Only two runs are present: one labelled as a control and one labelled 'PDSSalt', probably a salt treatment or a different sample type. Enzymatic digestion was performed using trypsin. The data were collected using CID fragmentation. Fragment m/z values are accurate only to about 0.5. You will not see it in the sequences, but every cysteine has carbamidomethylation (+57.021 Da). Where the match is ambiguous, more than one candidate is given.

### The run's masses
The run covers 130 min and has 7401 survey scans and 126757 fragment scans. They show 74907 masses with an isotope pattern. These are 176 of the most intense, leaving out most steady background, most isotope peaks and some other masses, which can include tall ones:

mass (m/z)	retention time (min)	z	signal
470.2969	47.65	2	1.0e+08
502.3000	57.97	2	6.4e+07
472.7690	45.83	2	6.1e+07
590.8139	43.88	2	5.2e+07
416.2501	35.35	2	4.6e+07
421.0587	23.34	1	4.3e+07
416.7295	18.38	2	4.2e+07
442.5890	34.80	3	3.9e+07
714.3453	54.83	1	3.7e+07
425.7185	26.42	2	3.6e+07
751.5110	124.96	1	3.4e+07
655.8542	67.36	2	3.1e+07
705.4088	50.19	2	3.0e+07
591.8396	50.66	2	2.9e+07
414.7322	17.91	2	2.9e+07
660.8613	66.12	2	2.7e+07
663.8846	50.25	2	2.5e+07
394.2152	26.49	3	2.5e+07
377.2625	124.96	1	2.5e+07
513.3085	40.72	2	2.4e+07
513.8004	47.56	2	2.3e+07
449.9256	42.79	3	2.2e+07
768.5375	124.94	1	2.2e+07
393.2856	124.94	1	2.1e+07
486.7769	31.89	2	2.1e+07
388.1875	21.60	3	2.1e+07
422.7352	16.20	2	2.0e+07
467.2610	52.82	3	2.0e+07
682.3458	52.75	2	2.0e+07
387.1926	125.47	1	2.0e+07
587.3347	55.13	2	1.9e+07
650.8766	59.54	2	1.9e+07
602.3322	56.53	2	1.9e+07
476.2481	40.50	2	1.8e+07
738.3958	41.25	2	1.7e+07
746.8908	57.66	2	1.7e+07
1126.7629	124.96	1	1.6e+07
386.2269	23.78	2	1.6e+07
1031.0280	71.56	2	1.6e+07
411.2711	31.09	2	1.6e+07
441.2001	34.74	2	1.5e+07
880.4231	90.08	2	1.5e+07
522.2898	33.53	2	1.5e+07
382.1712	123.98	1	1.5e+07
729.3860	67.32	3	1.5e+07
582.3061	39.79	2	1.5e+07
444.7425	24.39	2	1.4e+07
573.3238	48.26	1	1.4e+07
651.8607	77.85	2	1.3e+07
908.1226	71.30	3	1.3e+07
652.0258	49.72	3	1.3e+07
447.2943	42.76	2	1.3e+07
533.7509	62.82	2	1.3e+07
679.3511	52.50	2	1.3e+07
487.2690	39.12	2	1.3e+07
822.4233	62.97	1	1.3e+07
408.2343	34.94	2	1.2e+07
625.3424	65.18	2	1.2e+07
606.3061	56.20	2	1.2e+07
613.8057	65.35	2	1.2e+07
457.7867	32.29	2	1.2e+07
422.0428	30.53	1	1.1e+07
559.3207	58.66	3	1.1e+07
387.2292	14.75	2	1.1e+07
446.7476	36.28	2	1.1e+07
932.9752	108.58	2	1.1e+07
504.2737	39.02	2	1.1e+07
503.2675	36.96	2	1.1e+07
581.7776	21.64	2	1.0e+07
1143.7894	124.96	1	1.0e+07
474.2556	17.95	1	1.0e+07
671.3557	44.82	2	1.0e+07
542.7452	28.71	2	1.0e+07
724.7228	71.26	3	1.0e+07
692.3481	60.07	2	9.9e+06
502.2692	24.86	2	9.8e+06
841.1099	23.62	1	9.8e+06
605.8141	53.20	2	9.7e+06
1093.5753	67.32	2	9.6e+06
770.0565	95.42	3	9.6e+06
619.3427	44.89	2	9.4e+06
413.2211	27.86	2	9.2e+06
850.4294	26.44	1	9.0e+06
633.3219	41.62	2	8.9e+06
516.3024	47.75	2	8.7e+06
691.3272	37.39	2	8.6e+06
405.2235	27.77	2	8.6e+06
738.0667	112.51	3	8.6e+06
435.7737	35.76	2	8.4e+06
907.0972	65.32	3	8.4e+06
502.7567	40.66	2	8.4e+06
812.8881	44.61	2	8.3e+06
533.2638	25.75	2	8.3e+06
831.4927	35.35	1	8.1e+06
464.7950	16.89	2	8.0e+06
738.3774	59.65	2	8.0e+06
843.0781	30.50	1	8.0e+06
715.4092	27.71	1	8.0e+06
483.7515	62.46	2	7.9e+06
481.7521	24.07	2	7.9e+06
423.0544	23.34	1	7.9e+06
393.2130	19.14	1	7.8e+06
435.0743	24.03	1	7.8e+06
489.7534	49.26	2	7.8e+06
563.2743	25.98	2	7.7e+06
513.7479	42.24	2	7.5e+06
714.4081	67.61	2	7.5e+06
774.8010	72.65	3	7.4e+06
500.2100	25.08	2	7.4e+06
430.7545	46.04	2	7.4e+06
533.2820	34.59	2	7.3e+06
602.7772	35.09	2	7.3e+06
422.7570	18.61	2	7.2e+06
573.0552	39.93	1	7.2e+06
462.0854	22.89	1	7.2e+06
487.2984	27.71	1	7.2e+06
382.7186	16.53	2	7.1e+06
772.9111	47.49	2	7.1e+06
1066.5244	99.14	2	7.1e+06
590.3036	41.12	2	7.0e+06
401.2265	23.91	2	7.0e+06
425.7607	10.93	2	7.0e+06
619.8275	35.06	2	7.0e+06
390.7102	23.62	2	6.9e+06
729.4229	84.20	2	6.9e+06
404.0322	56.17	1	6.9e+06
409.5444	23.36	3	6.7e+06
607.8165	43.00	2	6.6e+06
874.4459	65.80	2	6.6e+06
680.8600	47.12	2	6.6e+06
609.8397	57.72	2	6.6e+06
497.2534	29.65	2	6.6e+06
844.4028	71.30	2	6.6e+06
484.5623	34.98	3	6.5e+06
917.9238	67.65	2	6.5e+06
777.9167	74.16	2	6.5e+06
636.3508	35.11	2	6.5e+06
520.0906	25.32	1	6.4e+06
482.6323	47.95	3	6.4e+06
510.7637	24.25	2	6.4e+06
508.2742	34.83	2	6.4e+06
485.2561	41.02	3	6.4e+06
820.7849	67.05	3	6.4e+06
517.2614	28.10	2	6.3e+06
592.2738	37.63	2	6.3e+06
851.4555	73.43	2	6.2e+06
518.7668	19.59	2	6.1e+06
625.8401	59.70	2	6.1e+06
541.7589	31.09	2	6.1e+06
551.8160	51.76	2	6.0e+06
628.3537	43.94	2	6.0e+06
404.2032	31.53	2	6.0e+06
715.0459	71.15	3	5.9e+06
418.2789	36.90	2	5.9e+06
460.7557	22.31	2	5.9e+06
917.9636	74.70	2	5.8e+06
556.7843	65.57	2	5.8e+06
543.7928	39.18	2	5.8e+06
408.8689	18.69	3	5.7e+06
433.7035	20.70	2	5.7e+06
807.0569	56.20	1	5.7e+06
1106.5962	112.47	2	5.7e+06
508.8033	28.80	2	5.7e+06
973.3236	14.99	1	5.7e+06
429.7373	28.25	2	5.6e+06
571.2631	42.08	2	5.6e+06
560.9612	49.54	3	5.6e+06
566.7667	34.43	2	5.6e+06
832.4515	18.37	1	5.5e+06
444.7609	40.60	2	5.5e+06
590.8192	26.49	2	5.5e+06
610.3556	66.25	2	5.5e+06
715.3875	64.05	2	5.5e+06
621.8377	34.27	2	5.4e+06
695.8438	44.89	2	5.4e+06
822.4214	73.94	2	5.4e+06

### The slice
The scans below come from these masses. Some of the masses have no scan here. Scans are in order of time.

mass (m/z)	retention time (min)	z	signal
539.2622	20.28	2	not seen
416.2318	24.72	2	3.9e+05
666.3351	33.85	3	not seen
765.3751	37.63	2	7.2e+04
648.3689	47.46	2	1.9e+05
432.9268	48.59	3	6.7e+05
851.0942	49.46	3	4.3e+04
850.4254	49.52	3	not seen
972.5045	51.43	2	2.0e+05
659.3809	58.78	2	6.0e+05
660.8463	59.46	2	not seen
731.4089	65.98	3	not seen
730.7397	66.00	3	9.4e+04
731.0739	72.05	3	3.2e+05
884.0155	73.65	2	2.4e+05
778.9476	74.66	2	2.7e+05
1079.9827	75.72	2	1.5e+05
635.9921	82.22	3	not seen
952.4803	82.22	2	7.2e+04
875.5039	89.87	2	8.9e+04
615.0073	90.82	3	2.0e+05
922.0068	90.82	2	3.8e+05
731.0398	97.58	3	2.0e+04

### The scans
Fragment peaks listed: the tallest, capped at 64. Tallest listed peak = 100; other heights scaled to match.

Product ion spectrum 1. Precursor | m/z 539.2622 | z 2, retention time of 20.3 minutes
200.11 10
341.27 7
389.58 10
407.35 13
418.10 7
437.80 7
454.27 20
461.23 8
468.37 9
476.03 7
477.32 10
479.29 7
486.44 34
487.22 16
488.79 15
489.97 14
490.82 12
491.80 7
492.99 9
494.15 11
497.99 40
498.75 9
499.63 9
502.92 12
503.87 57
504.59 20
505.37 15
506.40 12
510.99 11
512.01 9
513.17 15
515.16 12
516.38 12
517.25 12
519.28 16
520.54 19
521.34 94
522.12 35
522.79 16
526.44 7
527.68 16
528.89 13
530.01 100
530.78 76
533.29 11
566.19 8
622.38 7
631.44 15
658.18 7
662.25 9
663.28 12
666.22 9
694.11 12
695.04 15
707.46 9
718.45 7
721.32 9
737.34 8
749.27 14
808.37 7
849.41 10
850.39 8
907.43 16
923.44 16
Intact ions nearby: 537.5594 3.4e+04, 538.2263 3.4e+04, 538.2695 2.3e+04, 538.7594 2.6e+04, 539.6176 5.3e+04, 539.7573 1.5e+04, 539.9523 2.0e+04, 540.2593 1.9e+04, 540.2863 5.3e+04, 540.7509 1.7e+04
Shortlist: {"GLGTSTAEEGR": 0.85}
Fragment ions:
ion	m/z
y6+	662.25
y7+	749.27
y9+	907.43
y9++	454.27
y10++	510.99
b6+	517.25
a3+	200.11
prec-H2O++	530.01

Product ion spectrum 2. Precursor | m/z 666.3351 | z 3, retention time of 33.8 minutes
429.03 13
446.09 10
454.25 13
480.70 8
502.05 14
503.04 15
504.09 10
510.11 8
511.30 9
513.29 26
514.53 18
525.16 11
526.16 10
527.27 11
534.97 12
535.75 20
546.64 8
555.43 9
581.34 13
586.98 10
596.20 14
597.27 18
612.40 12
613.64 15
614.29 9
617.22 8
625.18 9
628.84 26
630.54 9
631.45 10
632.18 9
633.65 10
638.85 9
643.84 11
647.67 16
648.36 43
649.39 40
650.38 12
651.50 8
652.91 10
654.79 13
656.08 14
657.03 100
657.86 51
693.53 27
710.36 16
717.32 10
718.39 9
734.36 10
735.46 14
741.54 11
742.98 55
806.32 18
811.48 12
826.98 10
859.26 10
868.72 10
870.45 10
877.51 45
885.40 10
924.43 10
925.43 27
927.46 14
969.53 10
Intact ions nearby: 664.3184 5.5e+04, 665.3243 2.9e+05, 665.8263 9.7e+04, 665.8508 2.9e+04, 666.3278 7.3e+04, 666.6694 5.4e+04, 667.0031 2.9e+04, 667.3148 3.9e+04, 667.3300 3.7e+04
Shortlist: {"RLQGQDGDVTGEEVPATPK": 0.99}
Fragment ions:
ion	m/z
y5+	513.29
y6+	612.40
y7+	741.54
y9+	927.46
b9+	969.53
b10++	535.75
b12++	628.84
b13++	693.53
b14++	742.98
b16++	826.98
b17++	877.51
y8+ or b8+	870.45

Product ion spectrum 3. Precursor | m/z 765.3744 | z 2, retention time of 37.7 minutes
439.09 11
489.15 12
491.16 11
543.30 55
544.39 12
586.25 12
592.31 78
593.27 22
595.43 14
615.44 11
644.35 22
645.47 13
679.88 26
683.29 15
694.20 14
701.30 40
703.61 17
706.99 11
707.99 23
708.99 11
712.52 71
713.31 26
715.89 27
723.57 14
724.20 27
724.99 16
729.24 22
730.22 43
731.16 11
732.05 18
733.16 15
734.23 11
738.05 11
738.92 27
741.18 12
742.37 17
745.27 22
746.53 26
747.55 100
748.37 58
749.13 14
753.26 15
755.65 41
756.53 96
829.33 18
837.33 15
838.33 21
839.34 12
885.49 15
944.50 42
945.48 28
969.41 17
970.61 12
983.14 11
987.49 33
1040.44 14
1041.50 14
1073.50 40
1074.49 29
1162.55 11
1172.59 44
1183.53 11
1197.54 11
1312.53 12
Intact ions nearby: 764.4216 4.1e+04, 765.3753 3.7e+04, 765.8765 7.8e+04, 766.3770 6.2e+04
Shortlist: {"GNSVVEN[Deamidated]GAGTPLDAK": 0.95}
Fragment ions:
ion	m/z
y5+	543.30
y6+	644.35
y10+	944.50
y11+	1073.50
y12+	1172.59
y14++	679.88
b6+	586.25
b9+	829.33
b11+	987.49
b13+	1197.54
b14+	1312.53
b7-H2O+	683.29
b11-H2O+	969.41
b7+ or y7+	701.30
prec-H2O++	756.53
y5+ 13C	544.39
y10+ 13C	945.48
y11+ 13C	1074.49

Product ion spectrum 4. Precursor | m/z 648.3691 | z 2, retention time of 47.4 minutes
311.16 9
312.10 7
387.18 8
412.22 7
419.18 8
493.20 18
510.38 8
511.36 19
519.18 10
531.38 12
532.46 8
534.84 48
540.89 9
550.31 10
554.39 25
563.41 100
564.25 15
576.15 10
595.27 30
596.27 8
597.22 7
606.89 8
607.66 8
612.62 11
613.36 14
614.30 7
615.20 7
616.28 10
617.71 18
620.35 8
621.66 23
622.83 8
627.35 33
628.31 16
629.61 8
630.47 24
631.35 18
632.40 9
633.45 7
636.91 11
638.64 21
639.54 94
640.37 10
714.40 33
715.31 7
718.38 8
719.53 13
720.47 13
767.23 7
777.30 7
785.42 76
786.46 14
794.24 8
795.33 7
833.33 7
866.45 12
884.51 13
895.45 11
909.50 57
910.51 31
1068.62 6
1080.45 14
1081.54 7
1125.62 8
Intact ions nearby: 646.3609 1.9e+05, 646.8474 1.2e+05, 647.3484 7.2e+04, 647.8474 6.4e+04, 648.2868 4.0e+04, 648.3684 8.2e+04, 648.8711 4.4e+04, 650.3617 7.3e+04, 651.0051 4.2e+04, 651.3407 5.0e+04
Shortlist: {"AVGPSVASPELIR": 0.99}
Fragment ions:
ion	m/z
y5+	627.35
y6+	714.40
y7+	785.42
y8+	884.51
y10+	1068.62
y10++	534.84
y11+	1125.62
y11++	563.41
b5+	412.22
b6+	511.36
b10+	895.45
b6-H2O+	493.20
prec-H2O++	639.54
y5+ 13C	628.31
y6+ 13C	715.31
y7+ 13C	786.46

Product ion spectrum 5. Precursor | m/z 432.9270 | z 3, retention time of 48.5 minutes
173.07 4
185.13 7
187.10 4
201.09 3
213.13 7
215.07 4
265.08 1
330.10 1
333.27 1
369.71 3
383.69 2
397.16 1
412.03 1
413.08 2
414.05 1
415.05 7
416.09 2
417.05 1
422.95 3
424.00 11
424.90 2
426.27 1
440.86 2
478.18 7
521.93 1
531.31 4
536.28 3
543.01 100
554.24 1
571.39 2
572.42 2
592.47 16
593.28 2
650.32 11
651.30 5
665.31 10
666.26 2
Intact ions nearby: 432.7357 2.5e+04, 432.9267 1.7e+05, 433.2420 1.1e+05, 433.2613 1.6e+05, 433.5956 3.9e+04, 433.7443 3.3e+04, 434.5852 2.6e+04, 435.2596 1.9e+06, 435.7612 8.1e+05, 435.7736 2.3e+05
Shortlist: {"IVGFHVIPSSIK": 0.85}
Fragment ions:
ion	m/z
y5+	531.31
y10++	543.01
y11++	592.47
b2+	213.13
b5-H2O+	536.28
a2+	185.13

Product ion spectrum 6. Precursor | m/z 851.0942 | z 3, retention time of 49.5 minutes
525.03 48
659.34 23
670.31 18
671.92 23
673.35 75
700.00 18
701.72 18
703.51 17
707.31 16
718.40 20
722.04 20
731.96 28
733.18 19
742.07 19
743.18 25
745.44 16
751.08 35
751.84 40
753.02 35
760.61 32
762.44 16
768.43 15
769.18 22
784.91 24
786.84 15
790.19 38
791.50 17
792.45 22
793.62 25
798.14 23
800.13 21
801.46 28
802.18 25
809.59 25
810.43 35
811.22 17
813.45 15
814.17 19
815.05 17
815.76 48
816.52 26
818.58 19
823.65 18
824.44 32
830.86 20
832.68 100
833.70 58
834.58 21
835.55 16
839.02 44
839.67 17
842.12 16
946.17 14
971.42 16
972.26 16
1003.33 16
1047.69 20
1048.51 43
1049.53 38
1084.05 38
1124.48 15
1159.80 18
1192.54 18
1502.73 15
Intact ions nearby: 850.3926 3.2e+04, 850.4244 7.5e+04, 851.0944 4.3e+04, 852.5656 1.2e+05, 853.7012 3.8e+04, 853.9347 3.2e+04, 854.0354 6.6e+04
Shortlist: {"AVASQSDPSKPAAFGSPTYDGVIAGR with an M+2 precursor": 0.90}
Fragment ions:
ion	m/z
y10+	1048.51
y10++	525.03
y12+	1192.54
y16++	790.19
y19++	946.17
b7+	659.34
b10+	971.42
b16++	751.84
b17++	800.13
b23++	1124.48
b24++	1159.80

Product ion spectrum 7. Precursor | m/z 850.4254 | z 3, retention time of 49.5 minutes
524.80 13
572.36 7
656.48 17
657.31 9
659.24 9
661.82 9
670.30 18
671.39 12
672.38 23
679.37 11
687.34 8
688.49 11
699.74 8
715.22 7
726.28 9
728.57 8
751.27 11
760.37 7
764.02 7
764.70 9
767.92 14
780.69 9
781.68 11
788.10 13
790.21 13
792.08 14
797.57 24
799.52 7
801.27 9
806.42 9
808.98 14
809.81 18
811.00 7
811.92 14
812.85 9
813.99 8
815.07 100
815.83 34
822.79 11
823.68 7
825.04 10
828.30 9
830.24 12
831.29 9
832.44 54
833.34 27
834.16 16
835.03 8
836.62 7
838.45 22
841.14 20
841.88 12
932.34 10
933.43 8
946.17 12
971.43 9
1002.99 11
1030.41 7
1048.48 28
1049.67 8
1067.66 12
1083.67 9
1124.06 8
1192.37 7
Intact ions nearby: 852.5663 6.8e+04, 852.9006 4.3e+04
Shortlist: {"AVASQSDPSKPAAFGSPTYDGVIAGR": 0.90}
Fragment ions:
ion	m/z
y6+	572.36
y7+	687.34
y10+	1048.48
y16++	790.21
y19++	946.17
b7+	659.24
b10+	971.43
b14++	679.37
b16++	751.27
b22++	1067.66
b23++	1124.06
y8-H2O+	832.44
y10-H2O+	1030.41
y8-H2O+ 13C	833.34
y10+ 13C	1049.67

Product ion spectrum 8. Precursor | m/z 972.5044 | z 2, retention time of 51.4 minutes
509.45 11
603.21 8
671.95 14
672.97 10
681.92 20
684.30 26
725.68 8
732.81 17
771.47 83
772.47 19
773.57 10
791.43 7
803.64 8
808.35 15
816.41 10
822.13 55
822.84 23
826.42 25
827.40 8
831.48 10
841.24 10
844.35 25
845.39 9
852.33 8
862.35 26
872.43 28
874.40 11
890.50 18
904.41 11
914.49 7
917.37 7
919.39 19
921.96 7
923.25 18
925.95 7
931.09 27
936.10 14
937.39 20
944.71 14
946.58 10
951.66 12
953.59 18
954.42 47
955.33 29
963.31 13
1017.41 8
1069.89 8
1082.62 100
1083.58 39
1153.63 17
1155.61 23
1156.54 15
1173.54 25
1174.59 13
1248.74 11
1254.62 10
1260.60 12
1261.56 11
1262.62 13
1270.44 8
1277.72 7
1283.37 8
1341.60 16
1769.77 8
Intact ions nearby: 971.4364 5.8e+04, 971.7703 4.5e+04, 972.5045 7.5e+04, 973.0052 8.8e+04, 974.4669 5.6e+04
Shortlist: {"STQAQSSTAPTISPAELVR": 0.90}
Fragment ions:
ion	m/z
y6+	684.30
y7+	771.47
y10+	1082.62
y11+	1153.63
y12+	1254.62
y13+	1341.60
b6+	603.21
b8+	791.43
b9+	862.35
b12+	1173.54
b13+	1260.60
b18+	1769.77
b9-H2O+	844.35
b12-H2O+	1155.61
prec-H2O++	963.31
y7+ 13C	772.47
b9-H2O+ 13C	845.39
y10+ 13C	1083.58
b12+ 13C	1174.59
b13+ 13C	1261.56

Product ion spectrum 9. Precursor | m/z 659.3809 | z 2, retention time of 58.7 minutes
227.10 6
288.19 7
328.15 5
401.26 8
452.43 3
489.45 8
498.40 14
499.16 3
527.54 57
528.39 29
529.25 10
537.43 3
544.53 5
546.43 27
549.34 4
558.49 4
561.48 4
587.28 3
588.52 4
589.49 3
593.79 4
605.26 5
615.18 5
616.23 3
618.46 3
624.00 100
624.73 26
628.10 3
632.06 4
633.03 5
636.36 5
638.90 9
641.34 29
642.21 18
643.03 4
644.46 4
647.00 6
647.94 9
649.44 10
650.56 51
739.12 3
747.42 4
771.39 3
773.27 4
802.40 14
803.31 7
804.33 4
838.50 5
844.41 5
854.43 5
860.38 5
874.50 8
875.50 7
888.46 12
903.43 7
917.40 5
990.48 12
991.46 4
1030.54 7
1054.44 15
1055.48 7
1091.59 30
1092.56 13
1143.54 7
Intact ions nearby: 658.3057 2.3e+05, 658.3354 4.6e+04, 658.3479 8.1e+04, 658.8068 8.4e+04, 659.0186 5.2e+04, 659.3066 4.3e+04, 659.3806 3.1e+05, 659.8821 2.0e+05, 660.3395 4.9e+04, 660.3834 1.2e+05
Shortlist: {"LITSTCLQLLR": 0.99}
Fragment ions:
ion	m/z
y2+	288.19
y3+	401.26
y4+	529.25
y6+	802.40
y7+	903.43
y8+	990.48
y9+	1091.59
y9++	546.43
b2+	227.10
b3+	328.15
b8+	917.40
b9+	1030.54
b10+	1143.54
b7-H2O+	771.39
prec-H2O++	650.56
y6+ 13C	803.31
y8+ 13C	991.46
y9+ 13C	1092.56

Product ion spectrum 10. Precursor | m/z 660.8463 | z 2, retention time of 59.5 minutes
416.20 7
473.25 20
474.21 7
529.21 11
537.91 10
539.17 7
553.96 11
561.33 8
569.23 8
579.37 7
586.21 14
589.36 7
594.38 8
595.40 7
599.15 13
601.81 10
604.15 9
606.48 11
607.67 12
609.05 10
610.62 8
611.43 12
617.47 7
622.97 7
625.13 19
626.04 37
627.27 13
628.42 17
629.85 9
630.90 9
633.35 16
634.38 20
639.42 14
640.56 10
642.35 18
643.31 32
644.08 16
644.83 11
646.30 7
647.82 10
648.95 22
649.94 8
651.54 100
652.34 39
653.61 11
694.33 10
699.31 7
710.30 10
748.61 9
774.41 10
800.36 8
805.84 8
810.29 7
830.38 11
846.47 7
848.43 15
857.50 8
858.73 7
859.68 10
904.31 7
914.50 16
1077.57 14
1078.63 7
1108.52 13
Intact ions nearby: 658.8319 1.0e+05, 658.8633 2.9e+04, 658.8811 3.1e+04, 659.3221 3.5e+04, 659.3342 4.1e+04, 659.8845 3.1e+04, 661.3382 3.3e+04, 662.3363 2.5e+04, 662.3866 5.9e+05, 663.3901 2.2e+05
Shortlist: {"DQYGGTILGQLR": 0.99}
Fragment ions:
ion	m/z
y3+	416.20
y4+	473.25
y5+	586.21
y6+	699.31
y7+	800.36
y8+	857.50
y9+	914.50
y10+	1077.57
b8+	848.43
y5-NH3+	569.23
b6-H2O+	604.15
b8-H2O+	830.38
prec-H2O++	651.54
y4+ 13C	474.21
y10+ 13C	1078.63

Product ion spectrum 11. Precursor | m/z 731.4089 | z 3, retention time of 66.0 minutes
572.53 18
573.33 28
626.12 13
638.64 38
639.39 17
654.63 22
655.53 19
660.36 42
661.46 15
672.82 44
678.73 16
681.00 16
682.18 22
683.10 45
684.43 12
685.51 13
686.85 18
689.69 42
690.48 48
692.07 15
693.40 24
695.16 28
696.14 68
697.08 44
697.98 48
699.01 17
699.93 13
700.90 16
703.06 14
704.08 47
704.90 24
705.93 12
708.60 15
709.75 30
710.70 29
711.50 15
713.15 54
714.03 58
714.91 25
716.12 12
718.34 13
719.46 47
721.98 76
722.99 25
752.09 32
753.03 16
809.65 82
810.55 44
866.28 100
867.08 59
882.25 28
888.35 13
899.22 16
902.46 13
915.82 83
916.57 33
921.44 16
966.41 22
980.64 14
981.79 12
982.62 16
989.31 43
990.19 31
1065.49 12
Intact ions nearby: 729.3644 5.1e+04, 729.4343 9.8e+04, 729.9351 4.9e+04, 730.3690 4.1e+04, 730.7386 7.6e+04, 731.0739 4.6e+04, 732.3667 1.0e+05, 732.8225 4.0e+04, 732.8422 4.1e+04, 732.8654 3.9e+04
Shortlist: {"VNM[Oxidation]VLDNLPLVVPVQRPDR with an M+2 precursor": 0.98}
Fragment ions:
ion	m/z
y8+	966.41
y9+	1065.49
y11++	638.64
y12++	695.16
y13++	752.09
y14++	809.65
y15++	866.28
y16++	915.82
y17++	989.31
y18+++	697.98
b5+	573.33
b16++	902.46

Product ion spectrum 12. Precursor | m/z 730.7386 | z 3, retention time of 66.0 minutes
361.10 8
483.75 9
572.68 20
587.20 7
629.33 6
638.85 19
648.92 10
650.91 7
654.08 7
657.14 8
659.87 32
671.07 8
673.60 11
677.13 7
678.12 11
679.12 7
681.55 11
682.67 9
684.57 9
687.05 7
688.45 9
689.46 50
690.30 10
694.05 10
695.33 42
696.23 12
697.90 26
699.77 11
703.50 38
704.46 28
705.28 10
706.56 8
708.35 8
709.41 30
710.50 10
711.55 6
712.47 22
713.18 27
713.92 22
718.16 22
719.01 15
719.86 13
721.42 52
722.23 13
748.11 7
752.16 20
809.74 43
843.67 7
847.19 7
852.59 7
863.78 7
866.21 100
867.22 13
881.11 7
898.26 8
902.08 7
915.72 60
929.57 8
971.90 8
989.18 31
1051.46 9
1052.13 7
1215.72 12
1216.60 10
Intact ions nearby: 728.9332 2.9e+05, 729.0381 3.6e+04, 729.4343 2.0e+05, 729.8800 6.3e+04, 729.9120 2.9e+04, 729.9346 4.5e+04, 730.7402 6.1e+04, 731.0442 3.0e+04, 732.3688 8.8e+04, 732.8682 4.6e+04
Shortlist: {"VNM[Oxidation]VLDNLPLVVPVQRPDR": 0.90}
Fragment ions:
ion	m/z
y8++	483.75
y11++	638.85
y12++	695.33
y13++	752.16
y14++	809.74
y15++	866.21
y16++	915.72
y17++	989.18
y17+++	659.87
y18+++	697.90
b3+	361.10
b6+	688.45
y11-H2O++	629.33

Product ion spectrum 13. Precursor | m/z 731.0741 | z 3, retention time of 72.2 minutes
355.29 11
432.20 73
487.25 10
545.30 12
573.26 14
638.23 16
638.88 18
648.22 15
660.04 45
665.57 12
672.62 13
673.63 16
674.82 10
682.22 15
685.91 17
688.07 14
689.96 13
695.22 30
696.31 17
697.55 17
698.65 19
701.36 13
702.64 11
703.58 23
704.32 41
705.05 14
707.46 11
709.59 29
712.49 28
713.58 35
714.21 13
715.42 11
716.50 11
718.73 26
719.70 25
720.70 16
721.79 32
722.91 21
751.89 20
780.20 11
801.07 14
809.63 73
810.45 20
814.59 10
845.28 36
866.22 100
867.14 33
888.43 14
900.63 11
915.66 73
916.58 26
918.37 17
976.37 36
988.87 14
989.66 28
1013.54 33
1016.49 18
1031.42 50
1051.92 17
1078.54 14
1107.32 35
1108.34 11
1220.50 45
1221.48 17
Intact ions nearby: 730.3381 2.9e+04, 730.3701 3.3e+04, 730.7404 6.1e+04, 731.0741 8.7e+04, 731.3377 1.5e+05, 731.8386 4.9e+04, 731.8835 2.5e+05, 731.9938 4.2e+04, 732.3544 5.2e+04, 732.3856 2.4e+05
Shortlist: {"VNM[Oxidation]VLDNLPLVVPVQRPDR with an M+1 precursor": 0.70}
Fragment ions:
ion	m/z
y11++	638.88
y12++	695.22
y14++	809.63
y15++	866.22
y17+++	660.04
b5+	573.26
y16++ or b8+	915.66

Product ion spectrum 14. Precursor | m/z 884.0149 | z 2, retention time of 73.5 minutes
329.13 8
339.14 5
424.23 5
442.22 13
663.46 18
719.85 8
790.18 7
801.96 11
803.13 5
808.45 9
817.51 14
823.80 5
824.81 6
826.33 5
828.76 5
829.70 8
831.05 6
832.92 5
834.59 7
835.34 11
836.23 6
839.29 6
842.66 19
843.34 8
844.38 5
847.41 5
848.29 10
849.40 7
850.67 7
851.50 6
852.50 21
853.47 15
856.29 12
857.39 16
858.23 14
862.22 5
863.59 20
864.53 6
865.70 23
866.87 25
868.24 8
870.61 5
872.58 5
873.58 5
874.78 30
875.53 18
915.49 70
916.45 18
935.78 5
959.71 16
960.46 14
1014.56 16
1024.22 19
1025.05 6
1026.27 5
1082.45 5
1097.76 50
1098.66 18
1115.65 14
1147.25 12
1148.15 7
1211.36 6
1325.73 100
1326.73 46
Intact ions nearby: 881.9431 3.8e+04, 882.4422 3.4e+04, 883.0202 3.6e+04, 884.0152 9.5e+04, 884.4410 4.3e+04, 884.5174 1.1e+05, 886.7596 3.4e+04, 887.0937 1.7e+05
Shortlist: {"QSLLPLTVPINTETLK": 0.90}
Fragment ions:
ion	m/z
y8+	915.49
y9+	1014.56
y10+	1115.65
y12+	1325.73
y12++	663.46
y13++	719.85
b3+	329.13
b4+	442.22
b8+	852.50
b4-H2O+	424.23
b8-H2O+	834.59
y8+ 13C	916.45
y12+ 13C	1326.73

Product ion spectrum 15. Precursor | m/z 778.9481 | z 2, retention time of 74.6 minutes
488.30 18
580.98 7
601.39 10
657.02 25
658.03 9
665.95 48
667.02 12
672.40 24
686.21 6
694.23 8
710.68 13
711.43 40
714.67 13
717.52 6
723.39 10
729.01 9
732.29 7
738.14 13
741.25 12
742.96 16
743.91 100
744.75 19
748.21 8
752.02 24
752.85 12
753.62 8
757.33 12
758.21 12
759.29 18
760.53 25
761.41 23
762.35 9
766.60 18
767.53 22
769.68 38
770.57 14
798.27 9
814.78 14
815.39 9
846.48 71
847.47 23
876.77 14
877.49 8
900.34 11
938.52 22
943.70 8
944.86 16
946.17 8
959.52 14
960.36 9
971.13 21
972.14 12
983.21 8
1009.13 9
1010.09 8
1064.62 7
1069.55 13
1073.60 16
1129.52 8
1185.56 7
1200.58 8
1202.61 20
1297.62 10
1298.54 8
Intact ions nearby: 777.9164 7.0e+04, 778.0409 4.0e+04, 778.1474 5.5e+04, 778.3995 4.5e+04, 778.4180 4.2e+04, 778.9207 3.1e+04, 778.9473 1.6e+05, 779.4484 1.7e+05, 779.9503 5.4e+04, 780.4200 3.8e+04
Shortlist: {"LIQENISSALDILK": 0.99}
Fragment ions:
ion	m/z
y4+	488.30
y5+	601.39
y6+	672.40
y7+	759.29
y8+	846.48
y9+	959.52
y10+	1073.60
y11+	1202.61
y12++	665.95
b6+	711.43
b10+	1069.55
b12+	1297.62
y11-NH3+	1185.56
b9-H2O+	938.52
prec-H2O++	769.68
y8+ 13C	847.47
y9+ 13C	960.36
b12+ 13C	1298.54

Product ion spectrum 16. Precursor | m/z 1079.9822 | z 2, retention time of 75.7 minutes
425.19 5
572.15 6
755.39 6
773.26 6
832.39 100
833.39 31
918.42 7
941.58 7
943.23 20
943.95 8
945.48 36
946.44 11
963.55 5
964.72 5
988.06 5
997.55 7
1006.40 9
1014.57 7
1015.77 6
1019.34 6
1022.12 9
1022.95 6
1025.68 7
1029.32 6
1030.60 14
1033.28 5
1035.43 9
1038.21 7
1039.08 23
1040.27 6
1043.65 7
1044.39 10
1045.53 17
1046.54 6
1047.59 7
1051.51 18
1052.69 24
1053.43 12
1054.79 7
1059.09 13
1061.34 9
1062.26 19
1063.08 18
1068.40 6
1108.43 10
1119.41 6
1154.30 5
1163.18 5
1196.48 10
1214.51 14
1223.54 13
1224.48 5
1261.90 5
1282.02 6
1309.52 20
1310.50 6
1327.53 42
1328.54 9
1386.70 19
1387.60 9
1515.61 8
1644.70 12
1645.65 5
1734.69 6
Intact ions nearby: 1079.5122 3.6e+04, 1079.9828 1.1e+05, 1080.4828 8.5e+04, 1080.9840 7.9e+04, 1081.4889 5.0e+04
Shortlist: {"EAGSAVEEYDYLPYFYSR": 0.99}
Fragment ions:
ion	m/z
y3+	425.19
y4+	572.15
y6+	832.39
y7+	945.48
y8+	1108.43
y9+	1223.54
y10+	1386.70
y11+	1515.61
y12+	1644.70
b8+	773.26
b10+	1051.51
b11+	1214.51
b12+	1327.53
b15+	1734.69
b8-H2O+	755.39
b9-H2O+	918.42
b10-H2O+	1033.28
b11-H2O+	1196.48
b12-H2O+	1309.52
y6+ 13C	833.39
y7+ 13C	946.44
y9+ 13C	1224.48
b12-H2O+ 13C	1310.50
b12+ 13C	1328.54
y10+ 13C	1387.60
y12+ 13C	1645.65

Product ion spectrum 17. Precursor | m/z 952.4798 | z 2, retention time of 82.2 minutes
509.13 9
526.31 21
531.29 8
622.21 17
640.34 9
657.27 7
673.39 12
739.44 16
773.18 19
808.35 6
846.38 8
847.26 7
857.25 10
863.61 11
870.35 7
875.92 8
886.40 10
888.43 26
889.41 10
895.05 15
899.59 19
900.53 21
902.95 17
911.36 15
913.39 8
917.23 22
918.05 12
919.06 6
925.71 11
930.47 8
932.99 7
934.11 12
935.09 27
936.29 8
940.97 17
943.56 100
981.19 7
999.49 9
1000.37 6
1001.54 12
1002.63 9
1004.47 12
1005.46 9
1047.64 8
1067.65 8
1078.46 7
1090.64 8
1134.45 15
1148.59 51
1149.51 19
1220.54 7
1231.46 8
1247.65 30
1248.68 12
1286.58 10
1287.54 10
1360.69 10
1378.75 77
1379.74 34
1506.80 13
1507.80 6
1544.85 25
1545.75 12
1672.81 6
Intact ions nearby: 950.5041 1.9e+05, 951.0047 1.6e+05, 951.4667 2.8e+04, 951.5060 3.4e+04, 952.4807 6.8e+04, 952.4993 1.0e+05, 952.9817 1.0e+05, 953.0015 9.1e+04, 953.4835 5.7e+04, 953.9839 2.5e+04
Shortlist: {"QCAPSIVFIDEIDAIGR": 0.99}
Fragment ions:
ion	m/z
y5+	531.29
y8+	888.43
y9+	1001.54
y10+	1148.59
y11+	1247.65
y12+	1360.69
y14+	1544.85
y14++	773.18
y15++	808.35
b6+	657.27
b15+	1672.81
y8-H2O+	870.35
b5-H2O+	526.31
b6-NH3+	640.34
b7-NH3+	739.44
b8-NH3+	886.40
b9-NH3+	999.49
prec-H2O++	943.56
y8+ 13C	889.41
b9-NH3+ 13C	1000.37
y9+ 13C	1002.63
y10+ 13C	1149.51
y11+ 13C	1248.68
y14+ 13C	1545.75

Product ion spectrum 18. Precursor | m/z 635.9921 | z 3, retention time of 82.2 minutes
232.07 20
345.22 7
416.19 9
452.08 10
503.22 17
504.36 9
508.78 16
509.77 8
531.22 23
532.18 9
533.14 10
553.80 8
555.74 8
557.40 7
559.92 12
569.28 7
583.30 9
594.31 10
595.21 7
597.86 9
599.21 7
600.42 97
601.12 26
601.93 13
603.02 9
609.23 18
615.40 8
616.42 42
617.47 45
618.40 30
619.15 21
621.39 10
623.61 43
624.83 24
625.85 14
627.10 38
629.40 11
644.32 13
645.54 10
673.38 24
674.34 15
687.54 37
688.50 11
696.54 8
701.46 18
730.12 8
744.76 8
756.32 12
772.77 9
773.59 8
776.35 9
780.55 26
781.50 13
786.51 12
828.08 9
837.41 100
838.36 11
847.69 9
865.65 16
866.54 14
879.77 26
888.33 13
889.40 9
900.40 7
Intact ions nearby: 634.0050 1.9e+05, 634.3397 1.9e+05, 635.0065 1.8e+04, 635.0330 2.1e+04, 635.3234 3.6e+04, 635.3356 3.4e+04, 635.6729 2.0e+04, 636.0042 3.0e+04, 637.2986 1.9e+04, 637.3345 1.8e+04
Shortlist: {"QCAPSIVFIDEIDAIGR with an M+2 precursor": 0.90}
Fragment ions:
ion	m/z
y2+	232.07
y3+	345.22
y4+	416.19
y5+	531.22
y6+	644.32
y14++	772.77
b7+	756.32
b8++	452.08
b9++	508.78
b12++	687.54
b13++	744.76
b14++	780.55
b15++	837.41
b16++	865.65
y11-H2O++	615.40
b10-H2O++	557.40
y8+ or y16++	888.33
y5+ 13C	532.18

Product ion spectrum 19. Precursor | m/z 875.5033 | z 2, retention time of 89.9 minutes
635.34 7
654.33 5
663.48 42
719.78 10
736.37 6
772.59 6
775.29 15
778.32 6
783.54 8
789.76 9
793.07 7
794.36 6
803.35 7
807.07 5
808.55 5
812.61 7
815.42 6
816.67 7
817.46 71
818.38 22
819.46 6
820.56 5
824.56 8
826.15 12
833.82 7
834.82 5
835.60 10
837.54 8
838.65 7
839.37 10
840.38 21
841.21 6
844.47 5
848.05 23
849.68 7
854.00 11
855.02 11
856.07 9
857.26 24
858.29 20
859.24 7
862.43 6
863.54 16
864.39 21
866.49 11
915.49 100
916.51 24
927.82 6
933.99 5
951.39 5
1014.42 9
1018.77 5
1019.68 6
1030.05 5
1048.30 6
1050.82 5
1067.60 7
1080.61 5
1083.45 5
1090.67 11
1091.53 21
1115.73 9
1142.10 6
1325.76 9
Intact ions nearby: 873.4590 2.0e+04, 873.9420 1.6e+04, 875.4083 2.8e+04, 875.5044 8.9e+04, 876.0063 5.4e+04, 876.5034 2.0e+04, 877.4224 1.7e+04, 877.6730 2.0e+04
Against scan 14, the neutral mass is about 17.02 Da lighter. Recurring here: that scan's y8+, y9+, y10+, y12+ and y12++. Shifted by that mass: scan 14's b8+ to 835.60.
Shortlist: {"[Gln->pyro-Glu]-QSLLPLTVPINTETLK": 0.90}
Fragment ions:
ion	m/z
y8+	915.49
y9+	1014.42
y10+	1115.73
y12+	1325.76
y12++	663.48
b6+	635.34
b7+	736.37
b8+	835.60
b8-H2O+	817.46
prec-H2O++	866.49
y8+ 13C	916.51

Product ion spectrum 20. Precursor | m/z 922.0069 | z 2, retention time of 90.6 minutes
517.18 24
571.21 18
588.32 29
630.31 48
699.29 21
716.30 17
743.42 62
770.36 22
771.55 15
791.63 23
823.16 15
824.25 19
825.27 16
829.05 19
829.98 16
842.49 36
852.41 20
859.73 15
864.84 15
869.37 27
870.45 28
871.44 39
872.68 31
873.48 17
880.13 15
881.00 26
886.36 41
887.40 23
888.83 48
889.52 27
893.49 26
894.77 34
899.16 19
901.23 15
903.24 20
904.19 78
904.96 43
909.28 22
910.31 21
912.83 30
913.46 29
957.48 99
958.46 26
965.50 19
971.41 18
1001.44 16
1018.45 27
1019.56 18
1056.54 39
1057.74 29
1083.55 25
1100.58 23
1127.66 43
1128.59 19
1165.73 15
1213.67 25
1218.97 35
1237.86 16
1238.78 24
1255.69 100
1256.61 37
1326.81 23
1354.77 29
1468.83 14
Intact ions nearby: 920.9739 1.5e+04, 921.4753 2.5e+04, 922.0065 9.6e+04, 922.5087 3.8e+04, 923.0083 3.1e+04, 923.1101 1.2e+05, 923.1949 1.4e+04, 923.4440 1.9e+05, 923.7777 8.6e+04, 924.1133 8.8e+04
Shortlist: {"FNLNVQAVDVLLDNIR": 0.99}
Fragment ions:
ion	m/z
y4+	517.18
y5+	630.31
y6+	743.42
y7+	842.49
y8+	957.48
y9+	1056.54
y10+	1127.66
y11+	1255.69
y12+	1354.77
y13+	1468.83
y14++	791.63
b5+	588.32
b6+	716.30
b8+	886.36
b9+	1001.44
b10+	1100.58
b11+	1213.67
b12+	1326.81
b5-NH3+	571.21
b6-NH3+	699.29
b7-NH3+	770.36
b8-NH3+	869.37
b10-NH3+	1083.55
prec-H2O++	912.83
b8+ 13C	887.40
y8+ 13C	958.46
y10+ 13C	1128.59
y11+ 13C	1256.61

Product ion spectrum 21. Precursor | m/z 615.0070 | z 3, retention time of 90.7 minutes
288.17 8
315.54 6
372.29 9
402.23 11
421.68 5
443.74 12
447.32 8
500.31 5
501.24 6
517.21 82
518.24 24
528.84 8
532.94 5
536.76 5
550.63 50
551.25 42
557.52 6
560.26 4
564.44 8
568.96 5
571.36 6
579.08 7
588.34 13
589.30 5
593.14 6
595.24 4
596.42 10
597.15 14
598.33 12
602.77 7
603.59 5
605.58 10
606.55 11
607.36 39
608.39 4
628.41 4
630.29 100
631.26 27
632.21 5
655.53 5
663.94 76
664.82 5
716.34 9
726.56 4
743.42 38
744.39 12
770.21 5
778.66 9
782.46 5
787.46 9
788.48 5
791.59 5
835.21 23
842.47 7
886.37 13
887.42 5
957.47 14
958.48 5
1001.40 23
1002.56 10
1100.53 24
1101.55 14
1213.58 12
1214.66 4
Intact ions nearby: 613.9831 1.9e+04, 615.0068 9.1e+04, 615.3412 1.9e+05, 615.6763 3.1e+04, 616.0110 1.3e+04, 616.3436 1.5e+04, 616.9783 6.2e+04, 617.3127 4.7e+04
Same neutral mass as scan 20, at another charge and at about the same time. The peaks in common include scan 20's b10+, b11+, y4+, y5+, y6+, y7+, y8+ and y14++.
Shortlist: {"FNLNVQAVDVLLDNIR": 0.99}
Fragment ions:
ion	m/z
y2+	288.17
y3+	402.23
y4+	517.21
y5+	630.29
y6+	743.42
y6++	372.29
y7+	842.47
y7++	421.68
y8+	957.47
y9++	528.84
y10++	564.44
y11++	628.41
y14++	791.59
b5+	588.34
b6+	716.34
b7+	787.46
b8+	886.37
b8++	443.74
b9+	1001.40
b9++	501.24
b10+	1100.53
b10++	550.63
b11+	1213.58
b11++	607.36
b12++	663.94
b14++	778.66
b15++	835.21
y14-H2O++	782.46
a5+	560.26
y4+ 13C	518.24
b5+ 13C	589.30
y5+ 13C	631.26
y6+ 13C	744.39
b7+ 13C	788.48
b8+ 13C	887.42
y8+ 13C	958.48
b9+ 13C	1002.56
b10+ 13C	1101.55
b11+ 13C	1214.66

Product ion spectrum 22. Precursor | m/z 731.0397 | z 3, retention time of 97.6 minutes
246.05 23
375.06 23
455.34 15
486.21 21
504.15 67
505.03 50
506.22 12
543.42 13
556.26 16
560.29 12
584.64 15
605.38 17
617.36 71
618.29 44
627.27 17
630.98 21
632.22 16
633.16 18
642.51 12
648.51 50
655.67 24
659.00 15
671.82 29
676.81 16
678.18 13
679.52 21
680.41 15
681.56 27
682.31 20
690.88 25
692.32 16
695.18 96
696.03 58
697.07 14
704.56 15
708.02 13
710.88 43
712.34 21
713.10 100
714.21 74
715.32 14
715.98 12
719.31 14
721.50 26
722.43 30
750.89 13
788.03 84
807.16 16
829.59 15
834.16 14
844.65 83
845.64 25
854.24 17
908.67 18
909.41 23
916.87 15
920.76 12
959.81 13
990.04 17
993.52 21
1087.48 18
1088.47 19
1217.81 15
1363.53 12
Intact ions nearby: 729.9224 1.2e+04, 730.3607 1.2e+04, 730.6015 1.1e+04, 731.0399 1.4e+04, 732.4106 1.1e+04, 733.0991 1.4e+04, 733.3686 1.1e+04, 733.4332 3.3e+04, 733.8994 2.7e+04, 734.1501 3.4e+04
Shortlist: {"LTNNIECEIFQVLLEEAR": 0.99}
Fragment ions:
ion	m/z
y2+	246.05
y3+	375.06
y4+	504.15
y5+	617.36
y7+	829.59
b5+	556.26
b9+	1087.48
b13++	788.03
b14++	844.65
b15++	909.41
y4-H2O+	486.21
y6-H2O+	712.34
b12-H2O++	722.43

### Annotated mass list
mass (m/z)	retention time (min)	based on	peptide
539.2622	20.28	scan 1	GLGTSTAEEGR
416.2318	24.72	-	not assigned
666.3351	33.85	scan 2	RLQGQDGDVTGEEVPATPK
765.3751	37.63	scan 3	GNSVVEN[Deamidated]GAGTPLDAK
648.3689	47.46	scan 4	AVGPSVASPELIR
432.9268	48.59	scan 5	IVGFHVIPSSIK
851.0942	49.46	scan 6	AVASQSDPSKPAAFGSPTYDGVIAGR with an M+2 precursor
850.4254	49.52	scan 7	AVASQSDPSKPAAFGSPTYDGVIAGR
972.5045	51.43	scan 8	STQAQSSTAPTISPAELVR
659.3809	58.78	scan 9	LITSTCLQLLR
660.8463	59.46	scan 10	DQYGGTILGQLR
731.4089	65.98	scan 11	VNM[Oxidation]VLDNLPLVVPVQRPDR with an M+2 precursor
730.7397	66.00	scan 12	VNM[Oxidation]VLDNLPLVVPVQRPDR
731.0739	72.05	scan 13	VNM[Oxidation]VLDNLPLVVPVQRPDR with an M+1 precursor (uncertain)
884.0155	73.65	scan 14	QSLLPLTVPINTETLK
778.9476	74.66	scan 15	LIQENISSALDILK
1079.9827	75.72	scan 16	EAGSAVEEYDYLPYFYSR
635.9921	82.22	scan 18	QCAPSIVFIDEIDAIGR with an M+2 precursor
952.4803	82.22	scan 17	QCAPSIVFIDEIDAIGR
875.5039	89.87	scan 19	[Gln->pyro-Glu]-QSLLPLTVPINTETLK
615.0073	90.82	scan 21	FNLNVQAVDVLLDNIR
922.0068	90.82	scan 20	FNLNVQAVDVLLDNIR
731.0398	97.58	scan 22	LTNNIECEIFQVLLEEAR